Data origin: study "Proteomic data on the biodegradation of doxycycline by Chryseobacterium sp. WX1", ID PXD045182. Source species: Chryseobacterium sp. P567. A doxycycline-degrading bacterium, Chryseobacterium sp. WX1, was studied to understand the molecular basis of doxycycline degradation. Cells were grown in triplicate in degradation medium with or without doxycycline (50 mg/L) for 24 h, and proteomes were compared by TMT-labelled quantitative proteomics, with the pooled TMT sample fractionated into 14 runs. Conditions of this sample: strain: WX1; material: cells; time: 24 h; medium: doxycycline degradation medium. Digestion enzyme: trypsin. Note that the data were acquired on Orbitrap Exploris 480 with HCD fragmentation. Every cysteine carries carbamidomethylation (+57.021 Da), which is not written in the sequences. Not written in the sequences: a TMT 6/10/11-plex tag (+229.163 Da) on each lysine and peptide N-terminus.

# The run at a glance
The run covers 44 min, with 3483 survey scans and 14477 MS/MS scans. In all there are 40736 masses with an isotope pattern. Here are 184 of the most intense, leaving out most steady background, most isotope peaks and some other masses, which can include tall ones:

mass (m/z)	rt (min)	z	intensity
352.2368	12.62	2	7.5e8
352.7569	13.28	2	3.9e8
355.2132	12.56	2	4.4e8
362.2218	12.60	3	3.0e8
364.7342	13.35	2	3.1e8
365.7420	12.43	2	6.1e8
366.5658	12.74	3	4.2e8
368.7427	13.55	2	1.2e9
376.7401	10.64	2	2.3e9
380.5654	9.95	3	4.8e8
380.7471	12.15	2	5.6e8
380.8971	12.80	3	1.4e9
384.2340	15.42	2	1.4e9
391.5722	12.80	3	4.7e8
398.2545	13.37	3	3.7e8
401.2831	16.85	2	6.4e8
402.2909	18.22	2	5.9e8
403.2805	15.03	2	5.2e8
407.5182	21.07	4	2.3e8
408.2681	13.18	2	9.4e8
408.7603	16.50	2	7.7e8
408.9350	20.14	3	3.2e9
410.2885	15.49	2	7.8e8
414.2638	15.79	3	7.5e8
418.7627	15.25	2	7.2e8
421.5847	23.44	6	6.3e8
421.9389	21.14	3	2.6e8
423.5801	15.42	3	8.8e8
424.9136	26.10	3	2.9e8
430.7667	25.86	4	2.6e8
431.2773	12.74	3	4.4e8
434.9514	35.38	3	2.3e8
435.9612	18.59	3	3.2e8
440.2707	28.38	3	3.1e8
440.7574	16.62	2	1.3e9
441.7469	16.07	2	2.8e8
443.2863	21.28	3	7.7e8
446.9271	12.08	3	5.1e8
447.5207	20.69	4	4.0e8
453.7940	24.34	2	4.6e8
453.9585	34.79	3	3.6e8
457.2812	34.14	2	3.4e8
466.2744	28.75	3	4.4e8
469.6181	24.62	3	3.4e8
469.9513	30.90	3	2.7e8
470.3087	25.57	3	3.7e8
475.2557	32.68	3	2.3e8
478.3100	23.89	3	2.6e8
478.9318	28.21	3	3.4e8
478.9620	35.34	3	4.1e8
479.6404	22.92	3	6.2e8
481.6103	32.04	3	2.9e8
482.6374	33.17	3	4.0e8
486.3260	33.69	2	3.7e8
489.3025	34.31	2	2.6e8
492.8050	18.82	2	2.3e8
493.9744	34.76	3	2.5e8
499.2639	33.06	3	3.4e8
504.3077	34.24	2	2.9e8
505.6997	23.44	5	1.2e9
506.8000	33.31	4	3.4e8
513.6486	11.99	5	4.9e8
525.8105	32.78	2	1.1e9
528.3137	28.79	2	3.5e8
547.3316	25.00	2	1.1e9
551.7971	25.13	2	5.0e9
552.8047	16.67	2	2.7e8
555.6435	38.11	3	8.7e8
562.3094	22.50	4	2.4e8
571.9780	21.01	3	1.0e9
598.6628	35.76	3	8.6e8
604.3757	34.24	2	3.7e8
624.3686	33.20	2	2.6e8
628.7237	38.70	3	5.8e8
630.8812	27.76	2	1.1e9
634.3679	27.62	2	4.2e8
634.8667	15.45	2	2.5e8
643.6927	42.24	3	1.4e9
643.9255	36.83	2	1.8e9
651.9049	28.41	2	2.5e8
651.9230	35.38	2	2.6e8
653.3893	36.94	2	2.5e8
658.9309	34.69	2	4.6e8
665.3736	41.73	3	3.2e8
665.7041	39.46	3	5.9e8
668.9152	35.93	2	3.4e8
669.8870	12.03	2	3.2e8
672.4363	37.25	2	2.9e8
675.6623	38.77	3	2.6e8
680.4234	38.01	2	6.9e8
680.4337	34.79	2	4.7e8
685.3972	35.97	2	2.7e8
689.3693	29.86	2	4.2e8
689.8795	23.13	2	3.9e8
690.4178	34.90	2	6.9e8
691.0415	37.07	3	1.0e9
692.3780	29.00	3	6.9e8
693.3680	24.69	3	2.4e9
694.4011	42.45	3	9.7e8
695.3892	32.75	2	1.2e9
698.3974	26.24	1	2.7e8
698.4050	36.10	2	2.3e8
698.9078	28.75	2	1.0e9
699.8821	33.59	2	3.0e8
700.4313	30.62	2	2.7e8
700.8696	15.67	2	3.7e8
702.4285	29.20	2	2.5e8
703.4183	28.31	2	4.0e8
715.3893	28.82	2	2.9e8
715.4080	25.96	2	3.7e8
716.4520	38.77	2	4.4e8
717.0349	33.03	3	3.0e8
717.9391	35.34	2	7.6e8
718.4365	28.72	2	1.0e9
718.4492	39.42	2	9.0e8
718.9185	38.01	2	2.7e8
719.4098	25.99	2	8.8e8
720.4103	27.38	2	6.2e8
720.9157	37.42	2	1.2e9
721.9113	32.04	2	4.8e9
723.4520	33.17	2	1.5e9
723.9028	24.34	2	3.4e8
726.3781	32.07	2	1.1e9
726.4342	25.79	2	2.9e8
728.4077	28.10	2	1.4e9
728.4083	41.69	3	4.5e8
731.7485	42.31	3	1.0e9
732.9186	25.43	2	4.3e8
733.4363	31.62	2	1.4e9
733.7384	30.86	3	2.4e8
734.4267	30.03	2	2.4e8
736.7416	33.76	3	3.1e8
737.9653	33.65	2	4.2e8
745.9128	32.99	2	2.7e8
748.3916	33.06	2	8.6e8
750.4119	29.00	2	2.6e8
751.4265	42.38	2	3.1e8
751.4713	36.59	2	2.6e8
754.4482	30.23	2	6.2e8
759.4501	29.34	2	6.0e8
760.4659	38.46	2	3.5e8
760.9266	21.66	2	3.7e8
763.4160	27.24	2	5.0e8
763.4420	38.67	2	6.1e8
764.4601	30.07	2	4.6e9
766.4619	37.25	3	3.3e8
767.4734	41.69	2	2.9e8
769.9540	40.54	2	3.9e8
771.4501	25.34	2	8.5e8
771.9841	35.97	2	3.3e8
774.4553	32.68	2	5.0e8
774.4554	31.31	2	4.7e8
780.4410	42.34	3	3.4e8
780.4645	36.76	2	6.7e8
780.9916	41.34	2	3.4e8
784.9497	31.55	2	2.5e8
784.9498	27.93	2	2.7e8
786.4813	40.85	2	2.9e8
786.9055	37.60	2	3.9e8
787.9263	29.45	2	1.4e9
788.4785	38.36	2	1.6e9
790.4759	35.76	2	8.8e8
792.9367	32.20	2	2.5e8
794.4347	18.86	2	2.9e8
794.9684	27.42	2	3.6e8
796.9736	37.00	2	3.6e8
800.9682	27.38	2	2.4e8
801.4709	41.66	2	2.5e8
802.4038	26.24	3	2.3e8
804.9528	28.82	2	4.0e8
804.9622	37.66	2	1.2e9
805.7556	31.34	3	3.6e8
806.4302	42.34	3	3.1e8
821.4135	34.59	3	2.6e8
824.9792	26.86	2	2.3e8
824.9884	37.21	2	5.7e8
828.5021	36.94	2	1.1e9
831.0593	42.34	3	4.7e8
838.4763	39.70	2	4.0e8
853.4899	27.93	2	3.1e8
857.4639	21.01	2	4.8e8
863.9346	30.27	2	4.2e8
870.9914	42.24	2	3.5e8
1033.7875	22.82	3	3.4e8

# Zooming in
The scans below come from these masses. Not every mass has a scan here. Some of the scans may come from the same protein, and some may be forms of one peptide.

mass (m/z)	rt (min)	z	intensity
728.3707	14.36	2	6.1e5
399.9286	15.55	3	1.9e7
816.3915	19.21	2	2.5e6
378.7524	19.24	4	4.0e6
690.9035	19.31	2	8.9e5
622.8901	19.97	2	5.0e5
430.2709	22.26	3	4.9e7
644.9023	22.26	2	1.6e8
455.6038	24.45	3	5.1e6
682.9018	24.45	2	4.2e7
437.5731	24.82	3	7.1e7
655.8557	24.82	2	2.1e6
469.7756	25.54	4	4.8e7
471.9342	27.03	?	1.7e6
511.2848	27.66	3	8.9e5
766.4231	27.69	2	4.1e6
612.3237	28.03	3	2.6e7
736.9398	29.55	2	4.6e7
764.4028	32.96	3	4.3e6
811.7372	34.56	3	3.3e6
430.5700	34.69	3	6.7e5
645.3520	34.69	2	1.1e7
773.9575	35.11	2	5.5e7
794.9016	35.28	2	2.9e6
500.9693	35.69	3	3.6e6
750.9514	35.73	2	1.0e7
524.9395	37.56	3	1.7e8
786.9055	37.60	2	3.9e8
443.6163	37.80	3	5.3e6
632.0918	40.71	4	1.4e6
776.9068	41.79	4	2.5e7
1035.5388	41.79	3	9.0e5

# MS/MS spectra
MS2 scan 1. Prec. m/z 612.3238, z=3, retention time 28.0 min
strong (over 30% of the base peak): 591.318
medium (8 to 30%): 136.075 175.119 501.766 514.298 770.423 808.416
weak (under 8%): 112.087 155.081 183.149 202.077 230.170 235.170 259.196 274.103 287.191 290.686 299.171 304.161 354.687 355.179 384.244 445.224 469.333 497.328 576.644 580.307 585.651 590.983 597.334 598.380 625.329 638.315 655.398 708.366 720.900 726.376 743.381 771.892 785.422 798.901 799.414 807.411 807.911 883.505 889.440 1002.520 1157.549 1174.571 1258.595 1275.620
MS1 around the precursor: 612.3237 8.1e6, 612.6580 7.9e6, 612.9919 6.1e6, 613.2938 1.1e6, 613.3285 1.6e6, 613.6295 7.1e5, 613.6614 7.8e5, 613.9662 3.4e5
Labelled peaks: imm. R-NH3 112.09; imm. Y 136.08; y1 175.12; whole tag 230.17; a1 259.20; b1 287.19; y2 304.16; b2 384.24; a3 469.33; b3 497.33; y4 514.30; b4 598.38; b5 655.40
Interpretation: GPITGELYEMPLER at M+1
How sure: 99%
Alternatives: none in contention

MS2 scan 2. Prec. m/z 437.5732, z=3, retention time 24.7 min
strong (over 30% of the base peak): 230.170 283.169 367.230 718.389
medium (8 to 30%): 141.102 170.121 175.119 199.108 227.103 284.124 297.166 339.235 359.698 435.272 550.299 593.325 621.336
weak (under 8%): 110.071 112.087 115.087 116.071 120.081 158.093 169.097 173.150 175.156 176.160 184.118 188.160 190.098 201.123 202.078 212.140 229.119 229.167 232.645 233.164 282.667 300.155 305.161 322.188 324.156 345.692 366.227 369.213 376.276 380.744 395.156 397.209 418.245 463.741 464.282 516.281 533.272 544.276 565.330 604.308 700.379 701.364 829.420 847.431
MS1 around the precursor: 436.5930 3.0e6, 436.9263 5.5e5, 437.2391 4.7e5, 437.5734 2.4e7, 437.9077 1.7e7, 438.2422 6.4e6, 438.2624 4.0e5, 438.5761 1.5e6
Labelled peaks: imm. H 110.07; imm. R-NH3 112.09; imm. F 120.08; int. PA-CO 141.10; y1-NH3 158.09; int. PA 169.10; y1 175.12; b1 2+ 184.12; int. PE-CO 199.11; int. DL-CO 201.12; int. PE 227.10; int. DL 229.12; whole tag 230.17; b2 2+ 232.65; int. PAD 284.12; b3 2+ 297.17; int. ADL 300.16; y2-NH3 305.16; y2 322.19; int. PEP 324.16; a1 339.24; b4 2+ 345.69; y6 2+ 359.70; b1 367.23; int. PADL 397.21; y3-NH3 418.25; y3 435.27; y8-H2O 2+ 463.74; b2 464.28; y4-NH3 533.27; int. PADLF 544.28; y4 550.30; a3 565.33; b3 593.33; y5-NH3 604.31; y5 621.34; y6-H2O 700.38; y6-NH3 701.36; y6 718.39; y7-H2O 829.42; y7 847.43
Interpretation: HPEPADLFR
How sure: 99%
Alternatives: none in contention

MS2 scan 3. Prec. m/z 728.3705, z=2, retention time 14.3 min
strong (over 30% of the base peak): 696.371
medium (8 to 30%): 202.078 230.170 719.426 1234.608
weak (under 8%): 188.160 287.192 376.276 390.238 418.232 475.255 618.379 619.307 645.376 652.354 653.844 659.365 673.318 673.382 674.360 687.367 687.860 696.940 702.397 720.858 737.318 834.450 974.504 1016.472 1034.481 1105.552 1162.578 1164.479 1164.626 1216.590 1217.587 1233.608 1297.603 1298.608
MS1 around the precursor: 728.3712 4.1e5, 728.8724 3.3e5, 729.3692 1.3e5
Labelled peaks: whole tag 230.17; b1 287.19; y1 376.28; a2 390.24; b2 418.23; b3 475.26; y3 618.38; b5-CH4SO 673.32; precursor-CH4SO 2+ 696.37; y4-NH3 702.40; y4 719.43; b5 737.32; y5 834.45; b8-CH4SO 1016.47; y8-CH4SO 1105.55
Interpretation: GMGM[Oxidation]DTQNK
How sure: 90%
Alternatives: none in contention

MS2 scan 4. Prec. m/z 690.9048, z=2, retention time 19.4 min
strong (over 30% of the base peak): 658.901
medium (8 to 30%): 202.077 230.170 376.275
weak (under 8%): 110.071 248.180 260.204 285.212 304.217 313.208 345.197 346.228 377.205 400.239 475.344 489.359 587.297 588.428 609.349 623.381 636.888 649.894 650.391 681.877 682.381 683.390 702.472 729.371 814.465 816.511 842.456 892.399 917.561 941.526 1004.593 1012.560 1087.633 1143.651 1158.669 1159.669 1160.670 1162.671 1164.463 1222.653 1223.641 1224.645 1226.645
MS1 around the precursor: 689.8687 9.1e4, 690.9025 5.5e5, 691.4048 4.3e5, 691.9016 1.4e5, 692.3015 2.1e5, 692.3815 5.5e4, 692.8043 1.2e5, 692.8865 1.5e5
Labelled peaks: whole tag 230.17; y1 376.28; b1 377.21; b2-CH4SO 400.24; y2 475.34; y3 588.43; precursor-CH4SO 2+ 658.90; precursor-NH3 2+ 682.38; y4 702.47; b5-CH4SO 729.37; y5 816.51; b6-CH4SO 842.46; y6 917.56; b7-CH4SO 941.53; y7 1004.59
Interpretation: M[Oxidation]STNNIVK
How sure: 90%
Alternatives: none in contention

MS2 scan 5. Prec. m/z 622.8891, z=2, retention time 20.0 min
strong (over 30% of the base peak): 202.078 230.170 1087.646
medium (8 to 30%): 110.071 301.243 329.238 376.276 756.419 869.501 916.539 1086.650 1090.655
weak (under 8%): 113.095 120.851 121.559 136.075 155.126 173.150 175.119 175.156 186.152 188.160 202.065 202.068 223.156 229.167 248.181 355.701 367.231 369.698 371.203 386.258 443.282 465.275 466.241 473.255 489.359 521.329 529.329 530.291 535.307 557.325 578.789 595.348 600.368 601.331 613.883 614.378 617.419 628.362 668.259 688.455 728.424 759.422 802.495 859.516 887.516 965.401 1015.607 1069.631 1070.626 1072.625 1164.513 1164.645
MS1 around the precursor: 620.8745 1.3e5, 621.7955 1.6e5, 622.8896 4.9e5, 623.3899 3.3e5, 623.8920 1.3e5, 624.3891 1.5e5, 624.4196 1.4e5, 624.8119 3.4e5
Labelled peaks: whole tag 230.17; a1 301.24; b1 329.24; y1 376.28; b2 386.26; b3 443.28; y2 489.36; a4 529.33; b4 557.33; a5 600.37; precursor-H2O 2+ 613.88; precursor-NH3 2+ 614.38; y3 617.42; b5 628.36; y4 688.46; a6 728.42; b6 756.42; y5 802.50; y6 859.52; b7 869.50; y7 916.54
Interpretation: VGGNAQIK
How sure: 99%
Alternatives: none in contention

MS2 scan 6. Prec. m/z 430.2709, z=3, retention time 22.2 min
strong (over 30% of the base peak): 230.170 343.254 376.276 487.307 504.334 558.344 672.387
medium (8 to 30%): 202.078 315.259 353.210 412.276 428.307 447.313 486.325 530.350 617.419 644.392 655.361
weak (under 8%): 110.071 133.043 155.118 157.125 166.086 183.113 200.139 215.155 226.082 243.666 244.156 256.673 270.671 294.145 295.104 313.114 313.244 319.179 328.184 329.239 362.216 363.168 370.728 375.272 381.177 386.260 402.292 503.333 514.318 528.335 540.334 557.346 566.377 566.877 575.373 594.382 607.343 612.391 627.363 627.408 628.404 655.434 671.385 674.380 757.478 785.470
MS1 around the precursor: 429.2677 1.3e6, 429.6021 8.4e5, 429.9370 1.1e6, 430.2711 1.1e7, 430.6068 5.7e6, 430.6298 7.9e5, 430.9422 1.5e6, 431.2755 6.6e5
Labelled peaks: whole tag 230.17; y2-NH3 2+ 244.16; a1 315.26; b1 343.25; y1 376.28; a2 402.29; b2-H2O 412.28; y2-H2O 486.33; y2-NH3 487.31; y2 504.33; a3 530.35; b3-H2O 540.33; b3 558.34; y3 617.42; a4 644.39; b4-NH3 655.36; b4 672.39; a5 757.48; b5 785.47
Interpretation: ISQNIQK
How sure: 99%
Alternatives: none in contention

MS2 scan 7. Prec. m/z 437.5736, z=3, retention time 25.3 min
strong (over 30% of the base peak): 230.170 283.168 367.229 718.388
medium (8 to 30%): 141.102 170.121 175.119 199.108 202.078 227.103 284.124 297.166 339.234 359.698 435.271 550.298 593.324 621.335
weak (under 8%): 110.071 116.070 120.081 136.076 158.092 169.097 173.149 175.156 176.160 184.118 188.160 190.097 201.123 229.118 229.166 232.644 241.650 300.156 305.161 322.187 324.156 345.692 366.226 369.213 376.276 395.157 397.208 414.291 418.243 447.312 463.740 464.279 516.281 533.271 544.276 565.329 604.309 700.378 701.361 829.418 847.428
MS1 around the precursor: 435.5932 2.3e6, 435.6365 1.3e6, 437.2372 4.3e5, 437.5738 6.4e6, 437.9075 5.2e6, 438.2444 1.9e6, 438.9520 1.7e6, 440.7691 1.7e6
Same precursor as scan 2. Recurring here: that scan's y1, y2, y3, y4, y5, y6, y6 2+ and y7.
Labelled peaks: imm. H 110.07; imm. F 120.08; int. PA-CO 141.10; y1-NH3 158.09; int. PA 169.10; y1 175.12; b1 2+ 184.12; int. PE-CO 199.11; int. DL-CO 201.12; int. PE 227.10; int. DL 229.12; whole tag 230.17; b2 2+ 232.64; int. PAD 284.12; b3 2+ 297.17; int. ADL 300.16; y2-NH3 305.16; y2 322.19; int. PEP 324.16; a1 339.23; b4 2+ 345.69; y6 2+ 359.70; b1 367.23; int. PADL 397.21; y3-NH3 418.24; y3 435.27; y8-H2O 2+ 463.74; b2 464.28; y4-NH3 533.27; int. PADLF 544.28; y4 550.30; a3 565.33; b3 593.32; y5-NH3 604.31; y5 621.34; y6-H2O 700.38; y6-NH3 701.36; y6 718.39; y7-H2O 829.42; y7 847.43
Interpretation: HPEPADLFR
How sure: 99%
Alternatives: none in contention

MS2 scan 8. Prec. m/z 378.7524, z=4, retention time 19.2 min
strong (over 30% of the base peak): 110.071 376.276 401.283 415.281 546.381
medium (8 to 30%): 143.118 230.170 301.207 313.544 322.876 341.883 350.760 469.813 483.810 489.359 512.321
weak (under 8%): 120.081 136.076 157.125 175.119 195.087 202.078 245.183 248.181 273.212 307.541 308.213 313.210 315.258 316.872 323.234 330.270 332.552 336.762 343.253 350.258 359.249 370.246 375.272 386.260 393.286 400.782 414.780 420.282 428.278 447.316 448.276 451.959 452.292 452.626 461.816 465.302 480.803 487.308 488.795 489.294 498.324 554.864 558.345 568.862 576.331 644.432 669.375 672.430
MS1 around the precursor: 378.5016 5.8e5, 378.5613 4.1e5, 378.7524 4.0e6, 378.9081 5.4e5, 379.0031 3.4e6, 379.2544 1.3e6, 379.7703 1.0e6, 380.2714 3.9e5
Labelled peaks: imm. H 110.07; int. HG 195.09; whole tag 230.17; y2 2+ 245.18; a1 315.26; b4 3+ 322.88; b5 3+ 341.88; b1 343.25; b2 2+ 350.76; y1-NH3 359.25; y1 376.28; b3 2+ 415.28; b4 2+ 483.81; int. KE 487.31; y2 489.36; b5 2+ 512.32; y3 546.38; b6 2+ 568.86
Interpretation: LKEHGLK
How sure: 98%
Alternatives: none in contention

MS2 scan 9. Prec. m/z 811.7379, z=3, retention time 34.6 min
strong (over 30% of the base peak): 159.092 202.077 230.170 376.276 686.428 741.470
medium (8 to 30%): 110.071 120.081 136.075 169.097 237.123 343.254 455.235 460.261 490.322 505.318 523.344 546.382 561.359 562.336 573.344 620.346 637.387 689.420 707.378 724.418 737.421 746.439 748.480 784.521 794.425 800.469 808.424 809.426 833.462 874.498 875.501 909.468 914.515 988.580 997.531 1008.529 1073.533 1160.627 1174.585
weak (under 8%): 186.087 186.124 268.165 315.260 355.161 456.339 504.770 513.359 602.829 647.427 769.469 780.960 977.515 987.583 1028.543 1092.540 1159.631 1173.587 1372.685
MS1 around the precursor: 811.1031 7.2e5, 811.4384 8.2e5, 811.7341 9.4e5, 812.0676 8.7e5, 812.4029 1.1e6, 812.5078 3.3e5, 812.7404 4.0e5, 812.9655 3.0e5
Labelled peaks: imm. F 120.08; imm. W 159.09; whole tag 230.17; y1 376.28; b2 460.26; y2 523.34; b3 573.34; y3 637.39; b4 686.43; y4 724.42; b5-CH4SO 769.47; y5-NH3 794.43; b5 833.46; b7 977.52; y6 997.53; b8-CH4SO 1028.54; b8 1092.54; b12-CH4SO 1372.69
Interpretation: ETILM[Oxidation]GSDTGGEWSSNFK
How sure: 99%
Alternatives: none in contention

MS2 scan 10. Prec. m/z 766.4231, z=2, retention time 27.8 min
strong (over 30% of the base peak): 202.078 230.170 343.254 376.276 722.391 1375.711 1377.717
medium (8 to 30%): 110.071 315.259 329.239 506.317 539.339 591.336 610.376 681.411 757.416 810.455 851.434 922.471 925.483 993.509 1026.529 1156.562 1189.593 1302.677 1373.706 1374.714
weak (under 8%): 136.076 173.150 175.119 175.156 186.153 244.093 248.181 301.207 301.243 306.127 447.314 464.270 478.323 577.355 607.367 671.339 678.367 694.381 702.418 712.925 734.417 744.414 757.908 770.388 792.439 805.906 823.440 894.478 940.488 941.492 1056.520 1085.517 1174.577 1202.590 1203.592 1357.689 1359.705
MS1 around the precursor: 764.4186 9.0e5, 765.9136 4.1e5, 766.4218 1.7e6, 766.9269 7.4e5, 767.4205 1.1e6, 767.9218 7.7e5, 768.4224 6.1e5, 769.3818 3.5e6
Labelled peaks: imm. Y 136.08; whole tag 230.17; a1 315.26; b1 343.25; y1 376.28; a2 478.32; b2 506.32; y2 539.34; b3 607.37; y3 610.38; y4 681.41; b4 722.39; precursor-H2O 2+ 757.42; precursor-NH3 2+ 757.91; y5-H2O 792.44; y5 810.46; a5 823.44; b5 851.43; a6 894.48; b6 922.47; y6 925.48; b7 993.51; y7 1026.53; b8 1156.56; y8 1189.59
Interpretation: LYTDEAAYK
How sure: 99%
Alternatives: none in contention

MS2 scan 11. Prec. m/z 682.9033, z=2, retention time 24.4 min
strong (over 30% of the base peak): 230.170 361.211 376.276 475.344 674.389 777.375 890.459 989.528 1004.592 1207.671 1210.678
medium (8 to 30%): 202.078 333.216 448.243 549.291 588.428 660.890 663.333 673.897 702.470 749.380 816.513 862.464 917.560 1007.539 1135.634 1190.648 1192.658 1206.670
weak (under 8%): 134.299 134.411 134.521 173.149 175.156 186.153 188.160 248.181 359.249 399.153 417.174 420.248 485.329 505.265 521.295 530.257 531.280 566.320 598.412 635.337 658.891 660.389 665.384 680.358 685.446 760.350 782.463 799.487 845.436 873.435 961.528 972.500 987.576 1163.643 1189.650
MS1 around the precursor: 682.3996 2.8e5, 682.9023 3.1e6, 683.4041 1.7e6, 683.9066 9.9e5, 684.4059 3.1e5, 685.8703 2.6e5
Relative to scan 4, this peptide measures about 16.00 Da lighter. The peaks in common include that scan's y1, y2, y3, y4, y5, y6 and y7. Shifted by that mass: scan 4's b1 to 361.21.
Labelled peaks: whole tag 230.17; a1 333.22; y1-NH3 359.25; b1 361.21; y1 376.28; int. STNN 417.17; a2 420.25; b2 448.24; y2 475.34; a3 521.30; b3-H2O 531.28; b3 549.29; y3 588.43; a4 635.34; b4 663.33; precursor-H2O 2+ 673.90; precursor-NH3 2+ 674.39; y4-NH3 685.45; y4 702.47; a5 749.38; b5-NH3 760.35; b5 777.38; y5-NH3 799.49; y5 816.51; a6 862.46; b6-NH3 873.44; b6 890.46; y6 917.56; a7 961.53; b7-NH3 972.50; b7 989.53; y7 1004.59
Interpretation: MSTNNIVK
How sure: 99%
Alternatives: none in contention

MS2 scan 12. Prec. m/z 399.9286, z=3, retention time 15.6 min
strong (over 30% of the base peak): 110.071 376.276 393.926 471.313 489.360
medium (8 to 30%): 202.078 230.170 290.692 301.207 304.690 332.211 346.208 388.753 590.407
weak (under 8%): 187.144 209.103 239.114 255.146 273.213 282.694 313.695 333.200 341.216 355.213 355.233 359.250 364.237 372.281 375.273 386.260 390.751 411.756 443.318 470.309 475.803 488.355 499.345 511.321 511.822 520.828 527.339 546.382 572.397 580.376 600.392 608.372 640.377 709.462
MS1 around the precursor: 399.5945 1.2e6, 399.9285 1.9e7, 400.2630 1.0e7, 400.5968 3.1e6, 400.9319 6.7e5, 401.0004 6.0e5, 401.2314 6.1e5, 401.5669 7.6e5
Labelled peaks: imm. H 110.07; int. AH 209.10; whole tag 230.17; int. HT 239.11; a1 273.21; b1 301.21; b4 2+ 304.69; b5-H2O 2+ 346.21; b5 2+ 355.21; y4-H2O 2+ 355.23; y1-NH3 359.25; y4 2+ 364.24; a2 372.28; y1 376.28; y5-H2O 2+ 390.75; precursor-H2O 3+ 393.93; b6 2+ 411.76; a3 443.32; b3 471.31; y2 489.36; y3-H2O 572.40; a4 580.38; y3 590.41; b4 608.37; y4-H2O 709.46
Interpretation: AVAHTIK
How sure: 98%
Alternatives: none in contention

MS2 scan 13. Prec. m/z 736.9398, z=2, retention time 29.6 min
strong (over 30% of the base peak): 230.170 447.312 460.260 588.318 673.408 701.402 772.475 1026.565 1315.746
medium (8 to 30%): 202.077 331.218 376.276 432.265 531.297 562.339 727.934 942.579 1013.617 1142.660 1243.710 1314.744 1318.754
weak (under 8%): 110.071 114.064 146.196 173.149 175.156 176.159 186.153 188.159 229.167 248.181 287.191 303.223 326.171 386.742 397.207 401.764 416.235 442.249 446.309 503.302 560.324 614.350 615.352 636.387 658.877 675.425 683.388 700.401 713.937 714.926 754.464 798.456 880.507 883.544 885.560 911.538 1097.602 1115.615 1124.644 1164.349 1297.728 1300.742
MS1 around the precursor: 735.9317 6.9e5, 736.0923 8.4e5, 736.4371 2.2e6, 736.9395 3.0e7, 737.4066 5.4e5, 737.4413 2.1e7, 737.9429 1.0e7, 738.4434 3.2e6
Labelled peaks: whole tag 230.17; a1 303.22; int. PLD 326.17; b1 331.22; y1 376.28; y5 2+ 386.74; int. PLDA 397.21; a2 432.27; b2-H2O 442.25; y2 447.31; b2 460.26; a3 503.30; b3 531.30; a4 560.32; y3 562.34; b4 588.32; a5 673.41; y4 675.43; b5-H2O 683.39; b5 701.40; precursor-H2O 2+ 727.93; y5-H2O 754.46; y5 772.48; b6 798.46; a7 883.54; y6 885.56; b7 911.54; y7 942.58; y8 1013.62; b8 1026.57; b9 1097.60; y9-H2O 1124.64; y9 1142.66
Interpretation: TEAGLPLDAK
How sure: 99%
Alternatives: none in contention

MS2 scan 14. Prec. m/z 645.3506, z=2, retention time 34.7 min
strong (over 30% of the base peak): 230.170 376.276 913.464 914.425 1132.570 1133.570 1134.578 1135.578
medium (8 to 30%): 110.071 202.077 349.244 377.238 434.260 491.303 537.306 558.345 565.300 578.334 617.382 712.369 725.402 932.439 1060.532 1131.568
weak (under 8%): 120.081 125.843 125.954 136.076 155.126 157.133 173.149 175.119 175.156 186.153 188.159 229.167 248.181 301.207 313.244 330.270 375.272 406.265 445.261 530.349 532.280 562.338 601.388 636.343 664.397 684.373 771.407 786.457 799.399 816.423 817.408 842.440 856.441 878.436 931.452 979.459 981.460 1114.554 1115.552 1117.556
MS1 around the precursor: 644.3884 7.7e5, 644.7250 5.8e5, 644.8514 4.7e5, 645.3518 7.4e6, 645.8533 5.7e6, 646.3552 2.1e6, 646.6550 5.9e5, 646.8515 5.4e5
Labelled peaks: imm. F 120.08; whole tag 230.17; a1 349.24; y1 376.28; b1 377.24; a2 406.27; b2 434.26; y2 491.30; a3 537.31; b3 565.30; y3 578.33; precursor-H2O 2+ 636.34; a4 684.37; b4 712.37; y4 725.40; a5 771.41; b5 799.40; y5 856.44; y6 913.46; b6 914.43
Interpretation: FGMFSDK
How sure: 99%
Alternatives: none in contention

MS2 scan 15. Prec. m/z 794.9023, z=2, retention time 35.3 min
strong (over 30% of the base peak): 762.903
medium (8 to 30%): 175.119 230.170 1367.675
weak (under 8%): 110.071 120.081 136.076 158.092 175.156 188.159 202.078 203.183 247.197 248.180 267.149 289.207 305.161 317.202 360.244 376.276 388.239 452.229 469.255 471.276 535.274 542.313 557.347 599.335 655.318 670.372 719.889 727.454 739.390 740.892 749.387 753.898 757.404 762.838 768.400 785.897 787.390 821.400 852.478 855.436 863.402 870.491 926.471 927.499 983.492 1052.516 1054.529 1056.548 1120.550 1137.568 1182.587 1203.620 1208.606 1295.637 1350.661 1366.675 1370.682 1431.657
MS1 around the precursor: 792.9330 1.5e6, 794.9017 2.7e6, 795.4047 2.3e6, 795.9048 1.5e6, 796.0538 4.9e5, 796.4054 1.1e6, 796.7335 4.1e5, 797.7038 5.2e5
Labelled peaks: imm. F 120.08; y1-NH3 158.09; y1 175.12; whole tag 230.17; a1 289.21; y2-NH3 305.16; b1 317.20; a2 360.24; b2 388.24; y3-NH3 452.23; y3 469.26; b3-CH4SO 471.28; b3 535.27; b4-CH4SO 542.31; b5-CH4SO 599.34; y5 655.32; b6-CH4SO 670.37; b7-CH4SO 757.40; precursor-CH4SO 2+ 762.90; y6 768.40; precursor-H2O 2+ 785.90; b7 821.40; y7 855.44; b8-CH4SO 870.49; y8 926.47; y9 983.49; y10 1054.53; b10-CH4SO 1056.55; b10 1120.55; y11-CH4SO 1137.57; b11-CH4SO 1203.62; y12-CH4SO 1208.61
Interpretation: SAM[Oxidation]AGASIGEFFR
How sure: 99%
Alternatives: none in contention

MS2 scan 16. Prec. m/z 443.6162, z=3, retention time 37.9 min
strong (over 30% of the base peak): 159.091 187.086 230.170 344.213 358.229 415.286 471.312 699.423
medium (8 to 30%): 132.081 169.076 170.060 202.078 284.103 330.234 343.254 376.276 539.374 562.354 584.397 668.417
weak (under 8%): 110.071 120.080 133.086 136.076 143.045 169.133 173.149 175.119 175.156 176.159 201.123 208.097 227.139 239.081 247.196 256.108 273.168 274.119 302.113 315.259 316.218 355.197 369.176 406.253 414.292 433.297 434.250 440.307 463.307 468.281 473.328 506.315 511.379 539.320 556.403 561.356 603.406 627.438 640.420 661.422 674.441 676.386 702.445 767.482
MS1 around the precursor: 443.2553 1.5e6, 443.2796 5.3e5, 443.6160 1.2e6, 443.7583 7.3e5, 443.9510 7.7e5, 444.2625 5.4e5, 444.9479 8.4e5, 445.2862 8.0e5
Labelled peaks: imm. W 159.09; whole tag 230.17; y2-NH3 2+ 273.17; a1 315.26; b1 343.25; y1 376.28; b2 440.31; a3 511.38; b3 539.37; y2 562.35; a4 640.42; y3 661.42; b4 668.42; b5 767.48
Interpretation: IPVEVWK
How sure: 80%
Alternatives: none in contention

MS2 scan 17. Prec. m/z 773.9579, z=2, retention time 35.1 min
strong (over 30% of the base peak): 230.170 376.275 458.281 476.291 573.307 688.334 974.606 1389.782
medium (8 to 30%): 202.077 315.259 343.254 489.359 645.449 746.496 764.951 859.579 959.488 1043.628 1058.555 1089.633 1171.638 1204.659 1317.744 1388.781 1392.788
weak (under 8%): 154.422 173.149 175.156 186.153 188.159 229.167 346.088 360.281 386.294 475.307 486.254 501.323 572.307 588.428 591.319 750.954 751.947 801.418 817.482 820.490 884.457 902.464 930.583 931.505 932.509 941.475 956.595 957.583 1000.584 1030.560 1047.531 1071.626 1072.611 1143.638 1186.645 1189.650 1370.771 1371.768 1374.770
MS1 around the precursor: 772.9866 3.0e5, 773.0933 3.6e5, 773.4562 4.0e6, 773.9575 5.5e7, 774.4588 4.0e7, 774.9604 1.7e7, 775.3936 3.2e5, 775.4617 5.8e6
Labelled peaks: whole tag 230.17; a1 315.26; b1 343.25; int. DN[Deamidated]D 346.09; y1 376.28; b2 458.28; y2 489.36; b3 573.31; y3 588.43; y4 645.45; b4 688.33; y5 746.50; precursor-H2O 2+ 764.95; b5 801.42; y6 859.58; b6-H2O 884.46; b6 902.46; b7-H2O 941.48; y7-H2O 956.60; y7-NH3 957.58; b7 959.49; y7 974.61; a8 1030.56; b8 1058.56; y8-H2O 1071.63; y8-NH3 1072.61; y8 1089.63; a9 1143.64; b9 1171.64; y9-H2O 1186.65; y9 1204.66
Interpretation: IDN[Deamidated]DITGVLK
How sure: 99%
Alternatives: none in contention

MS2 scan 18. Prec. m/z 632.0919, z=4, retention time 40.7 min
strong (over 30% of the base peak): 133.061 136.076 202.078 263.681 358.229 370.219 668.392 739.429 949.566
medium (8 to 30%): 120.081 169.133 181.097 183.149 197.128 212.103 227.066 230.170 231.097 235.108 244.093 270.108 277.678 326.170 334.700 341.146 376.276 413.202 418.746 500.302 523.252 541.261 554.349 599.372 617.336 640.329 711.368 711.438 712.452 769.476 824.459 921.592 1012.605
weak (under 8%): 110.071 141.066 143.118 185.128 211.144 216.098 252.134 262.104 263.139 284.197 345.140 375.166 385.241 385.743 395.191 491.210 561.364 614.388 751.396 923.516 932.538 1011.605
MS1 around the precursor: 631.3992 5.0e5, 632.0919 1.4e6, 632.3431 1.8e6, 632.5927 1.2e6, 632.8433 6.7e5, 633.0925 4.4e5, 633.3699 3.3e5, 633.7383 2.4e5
Labelled peaks: y1 133.06; imm. Y 136.08; int. PV-CO 169.13; int. PL-CO 183.15; int. AI 185.13; int. PV 197.13; int. PL 211.14; int. SQ 216.10; whole tag 230.17; int. TE 231.10; int. YA 235.11; y2-H2O 244.09; y2 262.10; int. VY 263.14; int. VAI 284.20; int. PVE 326.17; y3-H2O 345.14; b1 358.23; int. PVES 413.20; y5 491.21; int. PVESQ 541.26; b3 554.35; int. PVESQV 640.33; b4 668.39; a5 711.44; b5 739.43; b7-NH3 932.54; b7 949.57
Interpretation: QPVNAPLPVESQVAIVYAGTEN
How sure: 90%
Alternatives: none in contention

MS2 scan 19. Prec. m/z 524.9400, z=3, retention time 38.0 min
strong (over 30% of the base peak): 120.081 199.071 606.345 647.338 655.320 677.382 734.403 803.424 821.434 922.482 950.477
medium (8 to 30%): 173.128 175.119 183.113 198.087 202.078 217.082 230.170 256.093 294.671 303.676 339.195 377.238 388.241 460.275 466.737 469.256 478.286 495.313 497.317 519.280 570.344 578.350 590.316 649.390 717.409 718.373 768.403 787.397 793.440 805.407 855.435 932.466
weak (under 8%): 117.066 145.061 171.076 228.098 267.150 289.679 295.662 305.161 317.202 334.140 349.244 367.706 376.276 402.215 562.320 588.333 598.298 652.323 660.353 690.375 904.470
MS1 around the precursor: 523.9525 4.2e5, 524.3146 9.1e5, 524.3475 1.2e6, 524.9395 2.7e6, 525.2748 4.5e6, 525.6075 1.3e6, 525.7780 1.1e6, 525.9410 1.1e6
Relative to scan 15, the neutral mass is about 15.99 Da lighter. Recurring here: scan 15's b1, b2, y1, y3, y5, y6 and y7. Moved by the same mass: scan 15's b3 to 519.28, b7 to 805.41.
Labelled peaks: imm. F 120.08; y1 175.12; whole tag 230.17; y2-NH3 305.16; b1 317.20; int. GEF 334.14; b2 388.24; y3 469.26; b3 519.28; a4 562.32; b4 590.32; y4 598.30; b5 647.34; y5 655.32; b6 718.37; y6 768.40; b7-H2O 787.40; b7 805.41; y7 855.44
Interpretation: SAMAGASIGEFFR
How sure: 99%
Alternatives: none in contention

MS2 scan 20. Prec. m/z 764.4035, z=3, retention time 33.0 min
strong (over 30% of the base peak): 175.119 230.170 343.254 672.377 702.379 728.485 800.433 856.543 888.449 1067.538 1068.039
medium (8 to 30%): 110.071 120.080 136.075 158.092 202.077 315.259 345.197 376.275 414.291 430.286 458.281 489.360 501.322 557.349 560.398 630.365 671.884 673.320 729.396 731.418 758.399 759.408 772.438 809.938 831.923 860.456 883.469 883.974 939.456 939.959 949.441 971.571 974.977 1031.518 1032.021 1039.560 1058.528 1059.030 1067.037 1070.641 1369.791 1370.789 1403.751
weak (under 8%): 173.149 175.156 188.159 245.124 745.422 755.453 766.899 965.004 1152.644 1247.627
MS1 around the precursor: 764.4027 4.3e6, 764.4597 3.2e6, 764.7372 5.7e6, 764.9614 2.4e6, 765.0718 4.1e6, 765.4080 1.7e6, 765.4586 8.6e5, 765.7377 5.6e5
Labelled peaks: imm. F 120.08; imm. Y 136.08; y1-NH3 158.09; y1 175.12; whole tag 230.17; y2-NH3 245.12; a1 315.26; b1 343.25; b2 414.29; b3 501.32; b4 630.37; b8 2+ 671.88; y9 2+ 702.38; b9 2+ 745.42; precursor-H2O 3+ 758.40; b5 759.41; y10 2+ 766.90; b10 2+ 809.94; a6 860.46; b11 2+ 883.47; b11 2+ isotope 883.97; b6 888.45; y13 2+ 939.46; y13 2+ isotope 939.96; y7 949.44; b12 2+ 965.00; y14 2+ 974.98; y9 1403.75
Interpretation: IASEEEPKFEFYTSR
How sure: 99%
Alternatives: none in contention
Likely also present: DIVDGAPAAIK, charge 2, m/z 764.46; its peaks: y1 376.28; b2 458.28; y2 489.36; b3 557.35; y3 560.40; b4 672.38; y5 728.49; b5 729.40; b6 800.43; y7 856.54; y8 971.57; b9 1039.56; y9 1070.64; b10 1152.64

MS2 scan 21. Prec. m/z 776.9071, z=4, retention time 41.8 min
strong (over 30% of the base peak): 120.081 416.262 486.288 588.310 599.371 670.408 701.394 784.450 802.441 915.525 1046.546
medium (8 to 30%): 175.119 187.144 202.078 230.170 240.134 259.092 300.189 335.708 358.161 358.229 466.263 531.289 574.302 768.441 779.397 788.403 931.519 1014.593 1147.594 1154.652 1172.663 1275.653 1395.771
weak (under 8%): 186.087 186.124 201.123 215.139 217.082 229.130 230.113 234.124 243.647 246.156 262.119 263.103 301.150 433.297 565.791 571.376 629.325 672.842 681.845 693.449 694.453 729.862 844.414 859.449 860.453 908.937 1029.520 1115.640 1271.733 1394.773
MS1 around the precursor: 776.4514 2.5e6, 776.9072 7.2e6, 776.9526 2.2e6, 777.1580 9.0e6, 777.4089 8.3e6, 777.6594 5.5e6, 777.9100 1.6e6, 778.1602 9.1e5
Labelled peaks: imm. F 120.08; y1 175.12; int. AN 186.09; int. LT-CO 187.14; int. TV 201.12; int. LT 215.14; int. DT 217.08; y2-NH3 229.13; int. TQ 230.11; whole tag 230.17; int. NF-CO 234.12; y2 246.16; int. EE 259.09; int. NF 262.12; int. FD 263.10; int. SNV 301.15; int. VEE 358.16; b1 358.23; y4 416.26; b2 486.29; y5 531.29; a3 571.38; y6 588.31; b3 599.37; b4 670.41; y7 701.39; b5 784.45; y8 802.44; y9 915.53; b6 931.52; y10 1014.59; b7-NH3 1029.52; b7 1046.55; y11 1115.64; b8 1147.59; y12-H2O 1154.65; y12 1172.66; y13 1271.73; b9 1275.65
Interpretation: QQLANFDTQSNVEEVGTVLTIGDGIAR
How sure: 99%
Alternatives: none in contention

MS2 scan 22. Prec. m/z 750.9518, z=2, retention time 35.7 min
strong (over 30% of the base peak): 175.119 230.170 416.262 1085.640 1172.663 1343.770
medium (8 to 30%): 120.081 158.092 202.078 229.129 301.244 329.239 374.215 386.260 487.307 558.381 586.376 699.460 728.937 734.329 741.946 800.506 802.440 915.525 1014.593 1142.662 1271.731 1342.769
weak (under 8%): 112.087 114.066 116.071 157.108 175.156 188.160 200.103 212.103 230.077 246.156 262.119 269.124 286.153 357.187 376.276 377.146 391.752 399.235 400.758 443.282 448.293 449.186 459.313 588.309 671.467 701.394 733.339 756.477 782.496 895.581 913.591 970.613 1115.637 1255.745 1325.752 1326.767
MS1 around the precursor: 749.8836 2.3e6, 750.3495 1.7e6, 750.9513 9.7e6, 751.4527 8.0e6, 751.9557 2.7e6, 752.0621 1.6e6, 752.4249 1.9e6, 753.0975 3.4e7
Compared with scan 21, the neutral mass is about 1603.71 Da lighter. Recurring here: that scan's y4, y6, y7, y8, y9, y10, y11 and y12.
Labelled peaks: imm. R-NH3 112.09; y1-H2O 157.11; y1-NH3 158.09; y1 175.12; y2-NH3 229.13; int. GDG 230.08; whole tag 230.17; y2 246.16; a1 301.24; b1 329.24; b2 386.26; y4-NH3 399.24; y4 416.26; a3 459.31; b3 487.31; a4 558.38; b4 586.38; y6 588.31; a5 671.47; b5 699.46; y7 701.39; precursor-H2O 2+ 741.95; b6-H2O 782.50; b6 800.51; y8 802.44; b7-H2O 895.58; b7 913.59; y9 915.53; b8 970.61; y10 1014.59; b9 1085.64; y11 1115.64; b10 1142.66; y12 1172.66; b11 1255.75
Interpretation: VGTVLTIGDGIAR
How sure: 99%
Alternatives: none in contention

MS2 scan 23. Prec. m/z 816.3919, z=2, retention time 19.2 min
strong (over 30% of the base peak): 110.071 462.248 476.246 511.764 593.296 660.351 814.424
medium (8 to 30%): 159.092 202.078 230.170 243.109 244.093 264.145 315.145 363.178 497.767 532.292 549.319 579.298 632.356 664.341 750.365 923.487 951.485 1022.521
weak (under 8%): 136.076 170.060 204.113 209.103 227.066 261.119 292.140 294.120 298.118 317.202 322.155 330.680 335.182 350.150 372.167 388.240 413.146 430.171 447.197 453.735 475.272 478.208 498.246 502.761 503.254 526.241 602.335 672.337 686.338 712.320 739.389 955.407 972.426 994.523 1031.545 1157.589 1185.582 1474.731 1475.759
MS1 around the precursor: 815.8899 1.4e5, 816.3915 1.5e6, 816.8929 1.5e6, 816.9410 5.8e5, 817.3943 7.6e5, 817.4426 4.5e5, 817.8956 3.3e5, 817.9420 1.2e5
Labelled peaks: imm. H 110.07; imm. Y 136.08; imm. W 159.09; int. HA 209.10; whole tag 230.17; y2-H2O 243.11; y2-NH3 244.09; y2 261.12; int. PGH 292.14; int. WQ 315.15; b1 317.20; int. YW-CO 322.16; int. YW 350.15; int. PGHA 363.18; int. HAY 372.17; b2 388.24; y3-NH3 430.17; y3 447.20; b3 475.27; b8 2+ 476.25; y8-NH3 2+ 478.21; b9-H2O 2+ 502.76; b9-NH3 2+ 503.25; b9 2+ 511.76; int. PGHAY 526.24; b4 532.29; b10 2+ 593.30; a5 632.36; b5 660.35; b11 2+ 686.34; int. PGHAYW 712.32; b6-H2O 739.39; b12 2+ 750.37; b7 814.42; a8 923.49; b8 951.49; y8-NH3 955.41; y8 972.43; a9 994.52; b9 1022.52; a10 1157.59; b10 1185.58
Interpretation: SASGQPGHAYWQN
How sure: 99%
Alternatives: none in contention

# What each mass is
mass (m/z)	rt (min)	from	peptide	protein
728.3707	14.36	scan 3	GMGM[Oxidation]DTQNK	histidine kinase (A0A411DRG4)
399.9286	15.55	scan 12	AVAHTIK	M1 family peptidase (A0A411DKA6)
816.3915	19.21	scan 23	SASGQPGHAYWQN	M1 family peptidase (A0A411DSL7)
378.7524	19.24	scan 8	LKEHGLK	AraC family transcriptional regulator (A0A411DPV1)
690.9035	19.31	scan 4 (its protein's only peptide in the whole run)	M[Oxidation]STNNIVK	PorT family protein (A0A411DPB4) (rests on one peptide)
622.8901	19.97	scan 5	VGGNAQIK	atpA
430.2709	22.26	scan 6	ISQNIQK	Decarboxylase (A0A0N0IUN8)
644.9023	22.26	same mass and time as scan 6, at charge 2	ISQNIQK	Decarboxylase (A0A0N0IUN8)
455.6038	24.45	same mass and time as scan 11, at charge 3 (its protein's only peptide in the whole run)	MSTNNIVK	PorT family protein (A0A411DPB4) (rests on one peptide)
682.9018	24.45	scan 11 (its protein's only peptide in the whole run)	MSTNNIVK	PorT family protein (A0A411DPB4) (rests on one peptide)
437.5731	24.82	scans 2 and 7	HPEPADLFR	M1 family peptidase (A0A411DKA6)
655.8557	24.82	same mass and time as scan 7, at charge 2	HPEPADLFR	M1 family peptidase (A0A411DKA6)
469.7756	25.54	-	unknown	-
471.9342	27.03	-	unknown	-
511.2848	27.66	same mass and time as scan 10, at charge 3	LYTDEAAYK	histidine kinase (A0A411DRG4)
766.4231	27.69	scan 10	LYTDEAAYK	histidine kinase (A0A411DRG4)
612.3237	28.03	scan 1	GPITGELYEMPLER at M+1	a variant or close relative of atpA
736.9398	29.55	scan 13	TEAGLPLDAK	M1 family peptidase (A0A411DKA6)
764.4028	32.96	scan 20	IASEEEPKFEFYTSR	Decarboxylase (A0A0N0IUN8)
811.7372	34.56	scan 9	ETILM[Oxidation]GSDTGGEWSSNFK	VOC family protein (A0A411DIH7)
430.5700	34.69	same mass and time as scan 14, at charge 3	FGMFSDK	VOC family protein (A0A411DIH7)
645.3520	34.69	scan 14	FGMFSDK	VOC family protein (A0A411DIH7)
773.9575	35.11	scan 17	IDN[Deamidated]DITGVLK	atpA
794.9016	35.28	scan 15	SAM[Oxidation]AGASIGEFFR	atpA
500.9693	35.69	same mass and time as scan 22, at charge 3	VGTVLTIGDGIAR	atpA
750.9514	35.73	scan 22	VGTVLTIGDGIAR	atpA
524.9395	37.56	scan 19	SAMAGASIGEFFR	atpA
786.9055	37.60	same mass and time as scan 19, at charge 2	SAMAGASIGEFFR	atpA
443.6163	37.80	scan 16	IPVEVWK (uncertain)	M1 family peptidase (A0A411DSL7), if the peptide is right
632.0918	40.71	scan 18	QPVNAPLPVESQVAIVYAGTEN	atpA
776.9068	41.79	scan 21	QQLANFDTQSNVEEVGTVLTIGDGIAR	atpA
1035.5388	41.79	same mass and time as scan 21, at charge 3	QQLANFDTQSNVEEVGTVLTIGDGIAR	atpA

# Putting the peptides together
- Scans 1, 5, 15, 17, 18, 19, 21 and 22: 7 peptides of ATP synthase subunit alpha (atpA, A0A411DI82, Chryseobacterium indologenes) or of its close relatives.
- Scans 2, 7, 12 and 13: 3 peptides of M1 family peptidase (EU348_06215, A0A411DKA6, Chryseobacterium indologenes). These scans cover residues 369-375, 545-553 and 661-670 of its 795 residues.
- Scans 3 and 10: 2 peptides of histidine kinase (EU348_17770, A0A411DRG4, Chryseobacterium indologenes). These scans cover residues 124-132 and 448-456 of its 514 residues.
- Scans 6 and 20: 2 peptides of Decarboxylase (AOB46_17755, A0A0N0IUN8, Chryseobacterium indologenes). These scans cover residues 53-59 and 180-194 of its 464 residues.
- Scans 9 and 14: 2 peptides of VOC family protein (EU348_02950, A0A411DIH7, Chryseobacterium indologenes). These scans cover residues 64-81 and 124-130 of its 149 residues.